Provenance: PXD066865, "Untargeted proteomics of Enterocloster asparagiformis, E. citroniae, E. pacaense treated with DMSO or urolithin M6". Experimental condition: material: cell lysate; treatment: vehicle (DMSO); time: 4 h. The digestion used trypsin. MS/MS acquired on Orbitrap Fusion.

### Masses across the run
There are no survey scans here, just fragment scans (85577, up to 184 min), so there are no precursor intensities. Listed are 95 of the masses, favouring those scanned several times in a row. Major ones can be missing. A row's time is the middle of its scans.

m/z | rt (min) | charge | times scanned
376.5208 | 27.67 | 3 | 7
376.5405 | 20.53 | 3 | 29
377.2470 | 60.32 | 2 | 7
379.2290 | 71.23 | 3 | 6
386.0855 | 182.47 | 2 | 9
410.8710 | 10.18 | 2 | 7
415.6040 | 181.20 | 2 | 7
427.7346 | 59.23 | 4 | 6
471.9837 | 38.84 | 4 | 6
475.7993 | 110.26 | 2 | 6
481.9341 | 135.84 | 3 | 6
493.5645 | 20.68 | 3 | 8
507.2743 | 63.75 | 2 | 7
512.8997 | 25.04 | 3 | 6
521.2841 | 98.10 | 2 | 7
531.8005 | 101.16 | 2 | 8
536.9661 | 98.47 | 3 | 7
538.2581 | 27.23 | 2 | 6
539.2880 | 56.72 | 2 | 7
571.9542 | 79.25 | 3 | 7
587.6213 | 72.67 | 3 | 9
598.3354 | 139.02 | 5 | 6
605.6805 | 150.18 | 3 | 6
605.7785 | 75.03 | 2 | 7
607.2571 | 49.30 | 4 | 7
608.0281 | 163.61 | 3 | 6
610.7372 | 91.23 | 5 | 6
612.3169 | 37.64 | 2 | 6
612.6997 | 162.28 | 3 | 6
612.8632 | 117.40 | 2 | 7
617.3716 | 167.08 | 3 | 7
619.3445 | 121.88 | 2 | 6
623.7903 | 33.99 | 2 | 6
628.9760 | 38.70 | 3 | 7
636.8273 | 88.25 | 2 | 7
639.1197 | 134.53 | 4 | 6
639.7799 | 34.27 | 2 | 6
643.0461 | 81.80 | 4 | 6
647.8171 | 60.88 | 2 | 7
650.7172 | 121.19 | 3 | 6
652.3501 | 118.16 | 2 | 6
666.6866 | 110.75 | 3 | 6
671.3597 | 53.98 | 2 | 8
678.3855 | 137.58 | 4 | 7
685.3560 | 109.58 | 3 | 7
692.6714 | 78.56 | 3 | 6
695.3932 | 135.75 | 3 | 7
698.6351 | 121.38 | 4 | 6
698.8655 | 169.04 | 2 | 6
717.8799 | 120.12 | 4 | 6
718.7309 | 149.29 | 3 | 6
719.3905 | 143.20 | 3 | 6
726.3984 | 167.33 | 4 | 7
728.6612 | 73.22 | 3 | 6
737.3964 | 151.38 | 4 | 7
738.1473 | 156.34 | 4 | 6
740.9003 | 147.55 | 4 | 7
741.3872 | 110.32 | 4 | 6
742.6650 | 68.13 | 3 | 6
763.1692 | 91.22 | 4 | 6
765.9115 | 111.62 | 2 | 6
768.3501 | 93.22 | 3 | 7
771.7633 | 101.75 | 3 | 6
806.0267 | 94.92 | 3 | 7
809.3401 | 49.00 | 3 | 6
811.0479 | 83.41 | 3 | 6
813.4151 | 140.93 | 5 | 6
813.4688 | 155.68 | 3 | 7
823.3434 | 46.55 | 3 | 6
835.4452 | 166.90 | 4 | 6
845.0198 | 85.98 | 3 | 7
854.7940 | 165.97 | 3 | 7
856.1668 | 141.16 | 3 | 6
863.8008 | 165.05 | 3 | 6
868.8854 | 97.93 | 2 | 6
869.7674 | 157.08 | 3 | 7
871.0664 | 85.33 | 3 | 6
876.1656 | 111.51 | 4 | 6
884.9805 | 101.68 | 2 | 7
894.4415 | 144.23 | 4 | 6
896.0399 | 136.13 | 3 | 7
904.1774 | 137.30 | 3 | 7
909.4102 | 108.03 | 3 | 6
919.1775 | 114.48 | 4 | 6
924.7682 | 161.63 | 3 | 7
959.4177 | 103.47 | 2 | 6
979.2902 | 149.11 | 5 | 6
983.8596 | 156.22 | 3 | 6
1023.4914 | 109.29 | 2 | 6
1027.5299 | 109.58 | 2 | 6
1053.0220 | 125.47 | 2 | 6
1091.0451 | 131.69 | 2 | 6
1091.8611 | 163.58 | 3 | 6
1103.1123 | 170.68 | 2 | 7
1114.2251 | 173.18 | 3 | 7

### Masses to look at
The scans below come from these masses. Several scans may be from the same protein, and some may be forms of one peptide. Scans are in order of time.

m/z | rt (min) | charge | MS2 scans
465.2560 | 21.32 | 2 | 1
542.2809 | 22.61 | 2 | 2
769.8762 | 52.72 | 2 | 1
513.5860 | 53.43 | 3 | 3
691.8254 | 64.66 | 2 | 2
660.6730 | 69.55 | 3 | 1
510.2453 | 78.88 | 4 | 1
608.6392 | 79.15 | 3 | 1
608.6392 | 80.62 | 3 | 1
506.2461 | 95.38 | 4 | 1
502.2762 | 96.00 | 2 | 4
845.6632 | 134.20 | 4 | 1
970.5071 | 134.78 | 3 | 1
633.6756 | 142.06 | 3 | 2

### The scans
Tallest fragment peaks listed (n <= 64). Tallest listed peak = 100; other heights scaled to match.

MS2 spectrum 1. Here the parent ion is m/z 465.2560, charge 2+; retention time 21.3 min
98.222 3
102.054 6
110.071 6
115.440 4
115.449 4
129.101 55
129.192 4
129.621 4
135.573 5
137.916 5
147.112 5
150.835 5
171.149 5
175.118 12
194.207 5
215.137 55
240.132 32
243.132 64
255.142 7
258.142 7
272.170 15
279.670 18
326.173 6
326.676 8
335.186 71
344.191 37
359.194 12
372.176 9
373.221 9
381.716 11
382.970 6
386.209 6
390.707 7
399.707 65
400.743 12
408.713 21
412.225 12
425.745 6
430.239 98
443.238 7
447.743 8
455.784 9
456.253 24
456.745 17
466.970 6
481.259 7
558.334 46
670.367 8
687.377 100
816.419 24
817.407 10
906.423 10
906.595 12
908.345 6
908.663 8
Assignment: LEEKGTPR
Certainty: 0.99
Source protein: Knotted carbamoyltransferase YgeW (ABID13_000763, A0ABV2FT14, Enterocloster citroniae)
Annotation:
102.05	immonium E
175.12	y1
215.14	a2
240.13	int EK-H2O
243.13	b2
255.14	y2-NH3
258.14	int EK
272.17	y2
279.67	y5++
335.19	y6-H2O++
344.19	y6++
372.18	b3
373.22	y3
399.71	y7-H2O++
408.71	y7++
412.23	y4-H2O
430.24	y4
456.25	precursor-H2O++
456.75	precursor-NH3++
558.33	y5
687.38	y6
816.42	y7

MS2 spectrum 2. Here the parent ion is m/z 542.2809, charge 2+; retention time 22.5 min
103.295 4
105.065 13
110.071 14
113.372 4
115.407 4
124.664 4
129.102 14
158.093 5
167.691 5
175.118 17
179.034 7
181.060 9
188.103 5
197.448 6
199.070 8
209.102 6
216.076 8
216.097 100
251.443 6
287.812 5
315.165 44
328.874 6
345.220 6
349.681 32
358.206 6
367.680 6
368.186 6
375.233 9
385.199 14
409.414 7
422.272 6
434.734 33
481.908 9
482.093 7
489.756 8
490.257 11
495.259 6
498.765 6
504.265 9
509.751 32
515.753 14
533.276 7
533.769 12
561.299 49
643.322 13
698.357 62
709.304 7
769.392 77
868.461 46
Assignment: SQVAHGETVR
Certainty: 0.99
Source protein: Knotted carbamoyltransferase YgeW (ABID13_000763, A0ABV2FT14, Enterocloster citroniae)
Annotation:
110.07	immonium H
158.09	y1-NH3
175.12	y1
188.10	a2
199.07	b2-NH3
209.10	int AH
216.10	b2
315.17	b3
349.68	y6++
358.21	y3-NH3
375.23	y3
385.20	y7++
434.73	y8++
489.76	y9-H2O++
498.77	y9++
533.28	precursor-H2O++
533.77	precursor-NH3++
561.30	y5
698.36	y6
769.39	y7
868.46	y8

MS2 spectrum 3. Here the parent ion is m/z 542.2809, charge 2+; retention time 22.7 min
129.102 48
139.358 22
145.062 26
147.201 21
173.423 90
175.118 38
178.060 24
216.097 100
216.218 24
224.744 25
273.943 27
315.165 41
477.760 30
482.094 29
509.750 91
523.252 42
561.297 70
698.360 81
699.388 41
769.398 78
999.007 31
The same precursor as scan 2 and at about the same time. Shared peaks include that scan's b2, b3, y1, y5, y6 and y7.
Assignment: SQVAHGETVR
Certainty: 0.99
Source protein: Knotted carbamoyltransferase YgeW (ABID13_000763, A0ABV2FT14, Enterocloster citroniae)
Annotation:
175.12	y1
216.10	b2
315.17	b3
523.25	b5
561.30	y5
698.36	y6
769.40	y7

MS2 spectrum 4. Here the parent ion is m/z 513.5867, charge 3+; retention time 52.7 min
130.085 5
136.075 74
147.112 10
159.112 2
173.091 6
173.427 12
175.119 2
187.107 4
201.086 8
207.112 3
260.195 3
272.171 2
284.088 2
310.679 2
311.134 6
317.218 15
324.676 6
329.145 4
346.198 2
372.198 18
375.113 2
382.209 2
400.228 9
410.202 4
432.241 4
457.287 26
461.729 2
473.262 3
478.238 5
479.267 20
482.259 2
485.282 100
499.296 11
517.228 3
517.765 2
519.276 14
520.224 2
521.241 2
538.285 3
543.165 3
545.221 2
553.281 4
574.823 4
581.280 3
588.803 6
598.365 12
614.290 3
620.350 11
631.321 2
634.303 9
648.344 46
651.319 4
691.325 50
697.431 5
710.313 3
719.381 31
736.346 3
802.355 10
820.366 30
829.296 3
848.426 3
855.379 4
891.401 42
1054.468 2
Assignment: RTNLYAEGDSDGIK
Certainty: 0.99
Source protein: Knotted carbamoyltransferase YgeW (ABID13_000763, A0ABV2FT14, Enterocloster citroniae)
Annotation:
130.09	y1-NH3
136.08	immonium Y
147.11	y1
159.11	y3++
173.09	int AE-CO
201.09	int AE
260.20	y2
317.22	y3
324.68	b5++
372.20	b3
375.11	int GDSD
432.24	y4
457.29	a4
485.28	b4
519.28	y5
620.35	a5
631.32	b5-NH3
634.30	y6
648.34	b5
691.33	y7
719.38	b6
802.36	y8-H2O
820.37	y8
848.43	b7
891.40	y9
1054.47	y10

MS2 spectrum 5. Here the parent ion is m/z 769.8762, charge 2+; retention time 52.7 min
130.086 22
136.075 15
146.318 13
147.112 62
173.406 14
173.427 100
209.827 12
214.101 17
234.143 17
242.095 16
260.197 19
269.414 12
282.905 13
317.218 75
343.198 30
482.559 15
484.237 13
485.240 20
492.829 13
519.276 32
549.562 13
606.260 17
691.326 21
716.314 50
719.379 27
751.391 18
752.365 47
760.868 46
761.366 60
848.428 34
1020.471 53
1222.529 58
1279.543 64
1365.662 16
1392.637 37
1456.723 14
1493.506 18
The same neutral mass as scan 4, at another charge and at about the same time. Recurring here: scan 4's b6, b7, y1, y2, y3, y5 and y7.
Assignment: RTNLYAEGDSDGIK
Certainty: 0.90
Source protein: Knotted carbamoyltransferase YgeW (ABID13_000763, A0ABV2FT14, Enterocloster citroniae)
Annotation:
130.09	y1-NH3
136.08	immonium Y
147.11	y1
260.20	y2
317.22	y3
519.28	y5
691.33	y7
719.38	b6
760.87	precursor-H2O++
761.37	precursor-NH3++
848.43	b7
1020.47	b9
1222.53	b11
1279.54	b12
1392.64	b13

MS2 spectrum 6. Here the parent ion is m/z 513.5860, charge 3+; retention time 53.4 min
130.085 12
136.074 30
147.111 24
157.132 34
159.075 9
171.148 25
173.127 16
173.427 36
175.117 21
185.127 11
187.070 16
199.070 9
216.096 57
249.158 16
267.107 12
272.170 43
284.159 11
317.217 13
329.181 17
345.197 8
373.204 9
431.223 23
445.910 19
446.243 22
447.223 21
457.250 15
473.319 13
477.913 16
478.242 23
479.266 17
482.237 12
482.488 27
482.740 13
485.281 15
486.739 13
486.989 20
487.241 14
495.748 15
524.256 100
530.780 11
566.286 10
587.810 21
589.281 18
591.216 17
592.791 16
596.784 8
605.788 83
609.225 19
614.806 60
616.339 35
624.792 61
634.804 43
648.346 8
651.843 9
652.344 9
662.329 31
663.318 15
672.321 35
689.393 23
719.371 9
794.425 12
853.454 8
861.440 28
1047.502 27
The same neutral mass and time as scan 4, whose b4, b5, b6 and y3 are here too. So it is probably the same peptide, though this scan can't settle it alone.
Assignment: unknown

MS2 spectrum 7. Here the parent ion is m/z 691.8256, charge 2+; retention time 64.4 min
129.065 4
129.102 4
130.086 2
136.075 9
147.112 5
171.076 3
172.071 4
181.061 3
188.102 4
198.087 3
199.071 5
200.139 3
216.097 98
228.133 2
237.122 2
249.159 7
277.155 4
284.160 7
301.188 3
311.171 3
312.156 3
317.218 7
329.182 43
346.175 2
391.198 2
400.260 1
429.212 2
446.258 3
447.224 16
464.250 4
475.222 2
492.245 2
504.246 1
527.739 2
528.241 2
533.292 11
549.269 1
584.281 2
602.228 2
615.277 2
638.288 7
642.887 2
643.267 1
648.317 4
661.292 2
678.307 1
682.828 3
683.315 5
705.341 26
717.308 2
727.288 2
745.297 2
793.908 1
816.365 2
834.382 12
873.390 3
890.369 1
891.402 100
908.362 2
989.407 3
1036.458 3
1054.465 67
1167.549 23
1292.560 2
Relative to scan 4, the neutral mass is about 156.10 Da lighter. Recurring here: scan 4's y1, y3, y9 and y10. Moved by the same mass: scan 4's b3 to 216.10 (b2 here), b4 to 329.18 (b3 here), b5 to 492.25 (b4 here).
Assignment: TNLYAEGDSDGIK
Certainty: 0.90
Source protein: Knotted carbamoyltransferase YgeW (ABID13_000763, A0ABV2FT14, Enterocloster citroniae)
Annotation:
129.10	y1-H2O
130.09	y1-NH3
136.08	immonium Y
147.11	y1
188.10	a2
198.09	b2-H2O
199.07	b2-NH3
200.14	int NL-CO
216.10	b2
228.13	int NL
249.16	int LY-CO
277.16	int LY
301.19	a3
311.17	b3-H2O
312.16	b3-NH3
317.22	y3
329.18	b3
391.20	int NLY
464.25	a4
475.22	b4-NH3
492.25	b4
527.74	y10++
528.24	y10++ isotope
584.28	y11++
683.32	precursor-NH3++
873.39	y9-H2O
891.40	y9
1036.46	y10-H2O
1054.47	y10
1167.55	y11

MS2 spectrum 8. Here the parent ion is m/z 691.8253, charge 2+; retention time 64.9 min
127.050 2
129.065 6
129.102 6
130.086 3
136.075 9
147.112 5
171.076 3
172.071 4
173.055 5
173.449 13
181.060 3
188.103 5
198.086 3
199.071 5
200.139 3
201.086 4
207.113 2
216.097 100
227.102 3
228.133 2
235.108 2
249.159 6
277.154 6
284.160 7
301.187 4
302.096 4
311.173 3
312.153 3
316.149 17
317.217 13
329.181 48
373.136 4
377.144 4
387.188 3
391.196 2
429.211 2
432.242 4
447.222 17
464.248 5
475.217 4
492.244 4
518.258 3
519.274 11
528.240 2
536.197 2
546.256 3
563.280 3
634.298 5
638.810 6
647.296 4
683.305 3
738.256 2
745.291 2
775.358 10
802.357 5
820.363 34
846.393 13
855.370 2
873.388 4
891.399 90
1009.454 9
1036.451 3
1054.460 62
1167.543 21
Same precursor as scan 7. Shared peaks include scan 7's b2, b3, b4, y1, y3, y9, y10 and y11.
Assignment: TNLYAEGDSDGIK
Certainty: 0.99
Source protein: Knotted carbamoyltransferase YgeW (ABID13_000763, A0ABV2FT14, Enterocloster citroniae)
Annotation:
129.10	y1-H2O
130.09	y1-NH3
136.08	immonium Y
147.11	y1
188.10	a2
198.09	b2-H2O
199.07	b2-NH3
200.14	int NL-CO
201.09	int AE
207.11	int YA-CO
216.10	b2
228.13	int NL
235.11	int YA
249.16	int LY-CO
277.15	int LY
301.19	a3
311.17	b3-H2O
312.15	b3-NH3
317.22	y3
329.18	b3
391.20	int NLY
432.24	y4
464.25	a4
475.22	b4-NH3
492.24	b4
519.27	y5
546.26	b5-NH3
563.28	b5
634.30	y6
683.31	precursor-NH3++
802.36	y8-H2O
820.36	y8
873.39	y9-H2O
891.40	y9
1036.45	y10-H2O
1054.46	y10
1167.54	y11
Probably co-isolated: GDEAYAGASSYYK (2+, m/z 691.30): b2 173.06, b3 302.10, b4 373.14, b5 536.20, y5 647.30, y7 775.36, y8 846.39, y9 1009.45

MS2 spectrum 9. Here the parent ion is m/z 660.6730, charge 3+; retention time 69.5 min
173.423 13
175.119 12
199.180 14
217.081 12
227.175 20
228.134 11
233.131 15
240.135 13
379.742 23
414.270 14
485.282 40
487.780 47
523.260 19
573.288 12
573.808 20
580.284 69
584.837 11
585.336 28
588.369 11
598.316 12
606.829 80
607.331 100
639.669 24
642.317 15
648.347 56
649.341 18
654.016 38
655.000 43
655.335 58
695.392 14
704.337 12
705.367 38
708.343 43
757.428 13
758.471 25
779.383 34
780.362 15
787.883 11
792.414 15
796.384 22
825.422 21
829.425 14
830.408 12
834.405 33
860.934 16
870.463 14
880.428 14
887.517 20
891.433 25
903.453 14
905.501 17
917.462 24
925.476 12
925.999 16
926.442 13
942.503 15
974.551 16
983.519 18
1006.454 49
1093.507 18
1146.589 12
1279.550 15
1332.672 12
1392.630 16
Compared with scan 4, the neutral mass is about 441.26 Da heavier. The peaks in common include that scan's b4 and b5. Shifted by that mass, divided by the ion's charge: that scan's y1 to 588.37 (y5 here), y3 to 758.47 (y7 here), y3++ to 379.74 (y7++ here), y9 to 1332.67 (y13 here).
Assignment: RTNLYAEGDSDGIKALEK
Certainty: 0.65
Source protein: Knotted carbamoyltransferase YgeW (ABID13_000763, A0ABV2FT14, Enterocloster citroniae), if the peptide is right
Annotation:
379.74	y7++
485.28	b4
588.37	y5
648.35	b5
655.00	precursor-NH3+++
655.34	precursor-NH3+++ isotope
758.47	y7
787.88	b15-NH3++
796.38	b15++
830.41	b7-H2O
903.45	y17-H2O++
917.46	b17++
1279.55	b12
1332.67	y13
1392.63	b13
Probably co-isolated: M(ox)LAHLLKYDTAQGGYAGR (3+, m/z 661.00): y1 175.12, y5 523.26, y6 580.28, b6 695.39, y7 708.34, y9 880.43

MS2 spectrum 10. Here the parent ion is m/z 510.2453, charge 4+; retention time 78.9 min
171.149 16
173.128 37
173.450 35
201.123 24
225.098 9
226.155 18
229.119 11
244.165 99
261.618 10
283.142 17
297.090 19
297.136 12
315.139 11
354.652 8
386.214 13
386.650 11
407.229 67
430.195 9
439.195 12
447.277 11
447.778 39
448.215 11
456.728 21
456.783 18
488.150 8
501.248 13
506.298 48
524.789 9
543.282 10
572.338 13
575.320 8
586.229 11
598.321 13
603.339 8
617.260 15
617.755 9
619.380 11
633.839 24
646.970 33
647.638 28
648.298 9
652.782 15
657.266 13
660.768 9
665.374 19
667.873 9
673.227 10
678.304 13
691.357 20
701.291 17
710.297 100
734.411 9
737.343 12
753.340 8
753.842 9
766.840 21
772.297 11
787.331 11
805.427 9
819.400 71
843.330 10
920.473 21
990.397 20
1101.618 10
Assignment: VSHDM(ox)ADAFKDADIVYPK
Certainty: 0.99
Source protein: Knotted carbamoyltransferase YgeW (ABID13_000763, A0ABV2FT14, Enterocloster citroniae)
Annotation:
201.12	int DI-CO
225.10	int SH
226.16	y2-H2O
229.12	int DI
244.17	y2
386.65	b7++
407.23	y3
430.20	int KDAD
439.20	b4
506.30	y4
524.79	y9++
586.23	b5
598.32	y10++
617.26	b11++
619.38	y5
633.84	y11++
646.97	y17+++
652.78	b12++
657.27	b6
691.36	y12++
701.29	b13-H2O++
710.30	b13++
734.41	y6
766.84	b14++
772.30	b7
843.33	b8
920.47	y8
990.40	b9

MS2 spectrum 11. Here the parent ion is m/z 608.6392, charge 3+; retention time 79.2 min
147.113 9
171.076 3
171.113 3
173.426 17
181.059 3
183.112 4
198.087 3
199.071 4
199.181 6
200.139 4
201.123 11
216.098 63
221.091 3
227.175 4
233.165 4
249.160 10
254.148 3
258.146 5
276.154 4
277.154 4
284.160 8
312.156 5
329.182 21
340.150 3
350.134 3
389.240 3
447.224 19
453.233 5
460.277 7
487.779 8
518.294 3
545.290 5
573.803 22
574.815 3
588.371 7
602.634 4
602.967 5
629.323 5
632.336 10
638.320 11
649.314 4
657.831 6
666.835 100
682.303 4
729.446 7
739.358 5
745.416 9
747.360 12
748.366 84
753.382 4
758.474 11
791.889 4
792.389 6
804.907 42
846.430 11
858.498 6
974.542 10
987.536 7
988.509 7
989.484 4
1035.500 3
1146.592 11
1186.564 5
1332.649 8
Against scan 7, the neutral mass is about 441.26 Da heavier. Shared peaks include that scan's b2, b3 and y1. Shifted by that mass, divided by the ion's charge: that scan's y3 to 758.47 (y7 here), y10++ to 748.37 (y14++ here), y11++ to 804.91 (y15++ here).
Assignment: TNLYAEGDSDGIKALEK
Certainty: 0.99
Source protein: Knotted carbamoyltransferase YgeW (ABID13_000763, A0ABV2FT14, Enterocloster citroniae)
Annotation:
147.11	y1
171.11	int GI
198.09	b2-H2O
199.07	b2-NH3
200.14	int KA
216.10	b2
249.16	int LY-CO
258.15	y2-H2O
276.15	y2
277.15	int LY
312.16	b3-NH3
329.18	b3
389.24	y3
460.28	y4
588.37	y5
602.63	precursor-H2O+++
602.97	precursor-NH3+++
657.83	y13-H2O++
666.84	y13++
739.36	y14-H2O++
748.37	y14++
758.47	y7
804.91	y15++

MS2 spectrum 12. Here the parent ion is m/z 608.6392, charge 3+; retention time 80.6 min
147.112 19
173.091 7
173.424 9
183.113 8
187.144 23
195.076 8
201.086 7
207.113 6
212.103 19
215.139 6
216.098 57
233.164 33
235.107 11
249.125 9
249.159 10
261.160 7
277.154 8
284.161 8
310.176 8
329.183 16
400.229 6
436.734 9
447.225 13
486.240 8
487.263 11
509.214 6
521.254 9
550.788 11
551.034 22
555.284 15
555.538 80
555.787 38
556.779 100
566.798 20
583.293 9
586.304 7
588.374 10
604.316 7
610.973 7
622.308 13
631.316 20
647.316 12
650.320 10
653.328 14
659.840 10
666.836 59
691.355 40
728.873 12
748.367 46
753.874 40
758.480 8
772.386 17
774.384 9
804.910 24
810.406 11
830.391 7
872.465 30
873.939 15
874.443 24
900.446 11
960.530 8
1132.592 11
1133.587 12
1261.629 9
Same precursor as scan 11. Shared peaks include scan 11's b2, b3, y1, y5, y7, y13++, y14++ and y15++.
Assignment: TNLYAEGDSDGIKALEK
Certainty: 0.99
Source protein: Knotted carbamoyltransferase YgeW (ABID13_000763, A0ABV2FT14, Enterocloster citroniae)
Annotation:
147.11	y1
216.10	b2
329.18	b3
566.80	y11++
588.37	y5
622.31	y12-H2O++
631.32	y12++
666.84	y13++
748.37	y14++
758.48	y7
804.91	y15++
830.39	b16-H2O++
960.53	y9
1132.59	y11
1133.59	y11 isotope
1261.63	y12

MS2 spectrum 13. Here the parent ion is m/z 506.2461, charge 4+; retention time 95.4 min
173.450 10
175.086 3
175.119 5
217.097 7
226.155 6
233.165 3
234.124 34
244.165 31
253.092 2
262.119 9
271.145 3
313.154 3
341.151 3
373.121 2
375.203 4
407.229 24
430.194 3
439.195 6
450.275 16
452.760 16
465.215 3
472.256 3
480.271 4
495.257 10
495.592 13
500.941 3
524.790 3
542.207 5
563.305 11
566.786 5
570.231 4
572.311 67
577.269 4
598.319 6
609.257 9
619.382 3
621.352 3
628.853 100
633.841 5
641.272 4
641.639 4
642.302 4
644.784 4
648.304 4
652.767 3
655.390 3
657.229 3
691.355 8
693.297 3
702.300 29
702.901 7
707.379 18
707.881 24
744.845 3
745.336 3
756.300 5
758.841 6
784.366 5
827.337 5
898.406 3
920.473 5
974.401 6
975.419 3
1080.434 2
Relative to scan 10, the neutral mass is about 16.00 Da lighter. The peaks in common include scan 10's y2, y3, y5, y8, y9++, y10++, y11++ and y12++. Shifted by that mass: that scan's b5 to 570.23, b6 to 641.27, b7 to 756.30, b8 to 827.34, b9 to 974.40.
Assignment: VSHDMADAFKDADIVYPK
Certainty: 0.99
Source protein: Knotted carbamoyltransferase YgeW (ABID13_000763, A0ABV2FT14, Enterocloster citroniae)
Annotation:
226.16	y2-H2O
244.17	y2
407.23	y3
430.19	b12+++
439.20	b4
524.79	y9++
570.23	b5
598.32	y10++
619.38	y5
633.84	y11++
641.27	b6
641.64	y17+++
644.78	b12++
691.36	y12++
693.30	b13-H2O++
702.30	b13++
756.30	b7
758.84	b14++
827.34	b8
920.47	y8
974.40	b9

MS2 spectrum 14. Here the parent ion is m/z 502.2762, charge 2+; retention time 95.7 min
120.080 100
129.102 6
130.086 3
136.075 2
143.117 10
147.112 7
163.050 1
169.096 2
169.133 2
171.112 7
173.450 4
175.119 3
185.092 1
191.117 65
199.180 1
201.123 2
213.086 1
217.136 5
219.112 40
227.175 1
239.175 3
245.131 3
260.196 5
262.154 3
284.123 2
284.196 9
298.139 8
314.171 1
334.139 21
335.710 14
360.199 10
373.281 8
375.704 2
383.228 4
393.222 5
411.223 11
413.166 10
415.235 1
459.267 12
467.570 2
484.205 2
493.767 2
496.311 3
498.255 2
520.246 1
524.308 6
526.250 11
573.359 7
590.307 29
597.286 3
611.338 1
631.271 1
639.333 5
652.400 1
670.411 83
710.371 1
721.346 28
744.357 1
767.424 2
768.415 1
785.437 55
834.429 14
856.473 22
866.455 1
Assignment: FADPAEILK
Certainty: 0.99
Source protein: Knotted carbamoyltransferase YgeW (ABID13_000763, A0ABV2FT14, Enterocloster citroniae)
Annotation:
120.08	immonium F
129.10	y1-H2O
130.09	y1-NH3
147.11	y1
169.10	int PA
185.09	int DP-CO
191.12	a2
199.18	int IL-CO
213.09	int DP
219.11	b2
227.18	int IL
260.20	y2
284.12	int ADP
298.14	int PAE
314.17	int AEI
334.14	b3
335.71	y6++
373.28	y3
393.22	y7++
411.22	int PAEI
413.17	int DPAE
493.77	precursor-NH3++
524.31	int PAEIL
573.36	y5
631.27	b6
652.40	y6-H2O
670.41	y6
744.36	b7
767.42	y7-H2O
768.42	y7-NH3
785.44	y7
856.47	y8
Probably co-isolated: GLLMMVGQR (2+, m/z 502.77): b2 171.11, y1 175.12, b3 284.20, y3 360.20, b4 415.24, y4 459.27, y5 590.31, y6 721.35, y7 834.43

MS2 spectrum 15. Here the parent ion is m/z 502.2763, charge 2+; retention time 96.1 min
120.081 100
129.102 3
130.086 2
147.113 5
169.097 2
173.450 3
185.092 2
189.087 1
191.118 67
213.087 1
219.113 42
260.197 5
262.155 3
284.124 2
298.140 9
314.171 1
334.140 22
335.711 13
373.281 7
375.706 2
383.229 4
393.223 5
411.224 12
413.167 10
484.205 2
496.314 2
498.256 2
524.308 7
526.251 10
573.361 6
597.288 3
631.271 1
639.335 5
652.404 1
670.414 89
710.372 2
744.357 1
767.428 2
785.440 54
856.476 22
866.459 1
The same precursor as scan 14 and at about the same time. Recurring here: scan 14's y2, y3, y5, y6, y6++, y7, y7++ and y8.
Assignment: FADPAEILK
Certainty: 0.99
Source protein: Knotted carbamoyltransferase YgeW (ABID13_000763, A0ABV2FT14, Enterocloster citroniae)
Annotation:
120.08	immonium F
129.10	y1-H2O
130.09	y1-NH3
147.11	y1
169.10	int PA
185.09	int DP-CO
191.12	a2
213.09	int DP
219.11	b2
260.20	y2
284.12	int ADP
298.14	int PAE
314.17	int AEI
334.14	b3
335.71	y6++
373.28	y3
393.22	y7++
411.22	int PAEI
413.17	int DPAE
524.31	int PAEIL
573.36	y5
631.27	b6
652.40	y6-H2O
670.41	y6
744.36	b7
767.43	y7-H2O
785.44	y7
856.48	y8

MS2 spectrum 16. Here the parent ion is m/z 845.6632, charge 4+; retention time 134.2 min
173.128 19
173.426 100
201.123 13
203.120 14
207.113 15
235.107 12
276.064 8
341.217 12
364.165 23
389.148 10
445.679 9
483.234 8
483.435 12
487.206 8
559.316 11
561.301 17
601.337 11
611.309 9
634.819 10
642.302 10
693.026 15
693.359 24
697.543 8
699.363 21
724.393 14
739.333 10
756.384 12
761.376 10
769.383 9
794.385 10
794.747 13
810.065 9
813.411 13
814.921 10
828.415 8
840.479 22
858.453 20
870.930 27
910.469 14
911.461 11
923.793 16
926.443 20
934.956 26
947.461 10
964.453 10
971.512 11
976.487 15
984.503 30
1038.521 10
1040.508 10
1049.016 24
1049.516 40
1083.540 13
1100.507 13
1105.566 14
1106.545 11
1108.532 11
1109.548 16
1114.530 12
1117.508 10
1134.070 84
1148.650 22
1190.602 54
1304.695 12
Assignment: FSFASAC[+58.0055]NLLGLEVQDLDEGKSQVAHGETVR at M+1
Certainty: 0.90
Source protein: Knotted carbamoyltransferase YgeW (ABID13_000763, A0ABV2FT14, Enterocloster citroniae)
Annotation:
207.11	a2
235.11	b2
341.22	int NLL
364.17	b3-H2O
389.15	int C[+58.0055]NL
561.30	y5
699.36	y13++
756.38	y21+++
769.38	y7
813.41	y15++
870.93	y16++
926.44	y17-NH3++
934.96	y17++
984.50	y18++
1040.51	y19-NH3++
1049.02	y19++
1049.52	y19++ isotope
1083.54	y10
1105.57	y20++
1134.07	y21++
1190.60	y22++

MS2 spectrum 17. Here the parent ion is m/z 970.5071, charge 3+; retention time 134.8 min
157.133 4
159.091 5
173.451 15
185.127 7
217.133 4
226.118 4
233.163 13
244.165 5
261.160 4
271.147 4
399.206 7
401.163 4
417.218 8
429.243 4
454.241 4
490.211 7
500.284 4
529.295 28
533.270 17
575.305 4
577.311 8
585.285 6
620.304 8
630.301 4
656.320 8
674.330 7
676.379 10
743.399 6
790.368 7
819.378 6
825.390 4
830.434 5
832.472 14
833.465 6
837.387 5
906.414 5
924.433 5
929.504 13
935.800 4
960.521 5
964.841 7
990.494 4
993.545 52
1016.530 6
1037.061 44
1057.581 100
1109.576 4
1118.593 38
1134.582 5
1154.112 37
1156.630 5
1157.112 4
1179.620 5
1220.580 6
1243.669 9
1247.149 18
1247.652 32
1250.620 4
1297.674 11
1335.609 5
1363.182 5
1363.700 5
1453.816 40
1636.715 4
Assignment: LAMTWAYSPSYGKPLSVPQGVVGLMTR
Certainty: 0.99
Source protein: Knotted carbamoyltransferase YgeW (ABID13_000763, A0ABV2FT14, Enterocloster citroniae)
Annotation:
157.13	a2
159.09	immonium W
185.13	b2
226.12	int PQ
399.21	b4-H2O
417.22	b4
490.21	int AMTW
529.30	y10++
533.27	int PSYGK
577.31	y5
585.29	b5-H2O
656.32	b6-H2O
674.33	b6
676.38	y6
819.38	b7-H2O
832.47	y8
837.39	b7
906.41	b8-H2O
924.43	b8
960.52	y9
964.84	precursor-NH3+++
993.55	y19++
1037.06	y20++
1057.58	y10
1109.58	y21-H2O++
1118.59	y21++
1154.11	y22++
1243.67	y12
1247.15	y23++
1247.65	y23++ isotope
1297.67	y24++
1363.18	y25++
1453.82	y14
Probably co-isolated: FIYDSGSGLSVKADDNDEANFGPFDTEDDFLANAPK (4+, m/z 971.19): y2 244.17, b2 261.16, y4 429.24, y5 500.28, y9 990.49, y11 1220.58, y12 1335.61

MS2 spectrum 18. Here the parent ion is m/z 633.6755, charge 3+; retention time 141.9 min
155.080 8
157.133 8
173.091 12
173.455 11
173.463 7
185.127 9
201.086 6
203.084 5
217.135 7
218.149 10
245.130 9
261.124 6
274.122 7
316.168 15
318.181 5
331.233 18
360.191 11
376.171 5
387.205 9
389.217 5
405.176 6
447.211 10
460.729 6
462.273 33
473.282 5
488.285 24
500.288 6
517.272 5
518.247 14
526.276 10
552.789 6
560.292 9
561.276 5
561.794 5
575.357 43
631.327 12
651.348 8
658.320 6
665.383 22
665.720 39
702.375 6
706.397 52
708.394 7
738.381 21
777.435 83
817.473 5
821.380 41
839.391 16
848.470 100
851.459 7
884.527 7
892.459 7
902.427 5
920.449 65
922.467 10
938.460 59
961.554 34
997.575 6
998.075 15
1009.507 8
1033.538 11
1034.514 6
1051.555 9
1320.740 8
Assignment: EASYKPYVIAAMIMLAK
Certainty: 0.99
Source protein: Knotted carbamoyltransferase YgeW (ABID13_000763, A0ABV2FT14, Enterocloster citroniae)
Annotation:
157.13	int IA-CO
173.09	a2
185.13	int IA
201.09	b2
203.08	int AM
217.14	int MI-CO
218.15	y2
245.13	int MI
261.12	int PY
274.12	int AAM
316.17	int AMI
331.23	y3
360.19	int PYV
376.17	int MIM
387.21	int IAAM
389.22	y7++
447.21	int AMIM
460.73	b8-H2O++
462.27	y4
488.29	int KPYV
517.27	b9-H2O++
526.28	b9++
552.79	b10-H2O++
561.79	b10++
575.36	y5
658.32	b6-H2O
706.40	y6
777.44	y7
821.38	b7-H2O
839.39	b7
848.47	y8
920.45	b8-H2O
938.46	b8
961.55	y9
1033.54	b9-H2O
1034.51	b9-NH3
1320.74	y12

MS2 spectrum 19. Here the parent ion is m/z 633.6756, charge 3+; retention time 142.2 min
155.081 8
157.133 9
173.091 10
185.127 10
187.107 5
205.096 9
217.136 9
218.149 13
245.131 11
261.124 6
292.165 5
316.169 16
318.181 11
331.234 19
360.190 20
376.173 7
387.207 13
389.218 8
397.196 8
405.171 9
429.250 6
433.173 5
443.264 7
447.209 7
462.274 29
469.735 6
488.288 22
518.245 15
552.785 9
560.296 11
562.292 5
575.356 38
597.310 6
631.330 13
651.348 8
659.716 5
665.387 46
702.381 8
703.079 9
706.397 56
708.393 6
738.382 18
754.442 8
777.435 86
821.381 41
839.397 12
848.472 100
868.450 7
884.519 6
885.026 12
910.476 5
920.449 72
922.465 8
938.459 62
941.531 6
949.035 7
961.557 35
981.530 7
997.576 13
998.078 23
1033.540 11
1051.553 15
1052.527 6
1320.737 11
Same precursor as scan 18 and at about the same time. Recurring here: scan 18's y4, y5, y6, y7, y7++, y8, y9 and y12.
Assignment: EASYKPYVIAAMIMLAK
Certainty: 0.99
Source protein: Knotted carbamoyltransferase YgeW (ABID13_000763, A0ABV2FT14, Enterocloster citroniae)
Annotation:
157.13	int IA-CO
173.09	a2
185.13	int IA
217.14	int MI-CO
218.15	y2
245.13	int MI
261.12	int PY
292.17	int YK
316.17	int AMI
331.23	y3
360.19	int PYV
376.17	int MIM
387.21	int IAAM
389.22	y7++
429.25	int IMLA
433.17	b4-H2O
447.21	int AMIM
462.27	y4
469.74	b8++
488.29	int KPYV
552.79	b10-H2O++
575.36	y5
597.31	b11++
706.40	y6
777.44	y7
821.38	b7-H2O
839.40	b7
848.47	y8
868.45	b16-NH3++
920.45	b8-H2O
938.46	b8
961.56	y9
1033.54	b9-H2O
1051.55	b9
1320.74	y12

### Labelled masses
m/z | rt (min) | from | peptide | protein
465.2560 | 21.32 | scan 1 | LEEKGTPR | Knotted carbamoyltransferase YgeW (A0ABV2FT14)
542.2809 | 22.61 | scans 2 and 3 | SQVAHGETVR | Knotted carbamoyltransferase YgeW (A0ABV2FT14)
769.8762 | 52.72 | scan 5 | RTNLYAEGDSDGIK | Knotted carbamoyltransferase YgeW (A0ABV2FT14)
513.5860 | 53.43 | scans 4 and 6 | RTNLYAEGDSDGIK | Knotted carbamoyltransferase YgeW (A0ABV2FT14)
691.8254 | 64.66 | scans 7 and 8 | TNLYAEGDSDGIK | Knotted carbamoyltransferase YgeW (A0ABV2FT14)
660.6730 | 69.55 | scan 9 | RTNLYAEGDSDGIKALEK (uncertain) | Knotted carbamoyltransferase YgeW (A0ABV2FT14), if the peptide is right
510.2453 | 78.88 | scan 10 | VSHDM(ox)ADAFKDADIVYPK | Knotted carbamoyltransferase YgeW (A0ABV2FT14)
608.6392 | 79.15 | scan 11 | TNLYAEGDSDGIKALEK | Knotted carbamoyltransferase YgeW (A0ABV2FT14)
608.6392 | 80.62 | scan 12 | TNLYAEGDSDGIKALEK | Knotted carbamoyltransferase YgeW (A0ABV2FT14)
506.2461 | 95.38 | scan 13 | VSHDMADAFKDADIVYPK | Knotted carbamoyltransferase YgeW (A0ABV2FT14)
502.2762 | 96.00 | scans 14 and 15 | FADPAEILK | Knotted carbamoyltransferase YgeW (A0ABV2FT14)
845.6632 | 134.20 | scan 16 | FSFASAC[+58.0055]NLLGLEVQDLDEGKSQVAHGETVR at M+1 | Knotted carbamoyltransferase YgeW (A0ABV2FT14)
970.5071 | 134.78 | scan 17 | LAMTWAYSPSYGKPLSVPQGVVGLMTR | Knotted carbamoyltransferase YgeW (A0ABV2FT14)
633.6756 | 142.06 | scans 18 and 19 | EASYKPYVIAAMIMLAK | Knotted carbamoyltransferase YgeW (A0ABV2FT14)

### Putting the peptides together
- Scans 1, 2, 3, 4, 5, 7, 8, 10, 11, 12, 13, 14, 15, 16, 17, 18 and 19: 10 peptides of Knotted carbamoyltransferase YgeW (ABID13_000763, A0ABV2FT14, Enterocloster citroniae). These scans cover residues 76-106, 191-217, 253-270, 281-298, 360-385 and 387-394 of its 397 residues. Scan 9 may belong here too.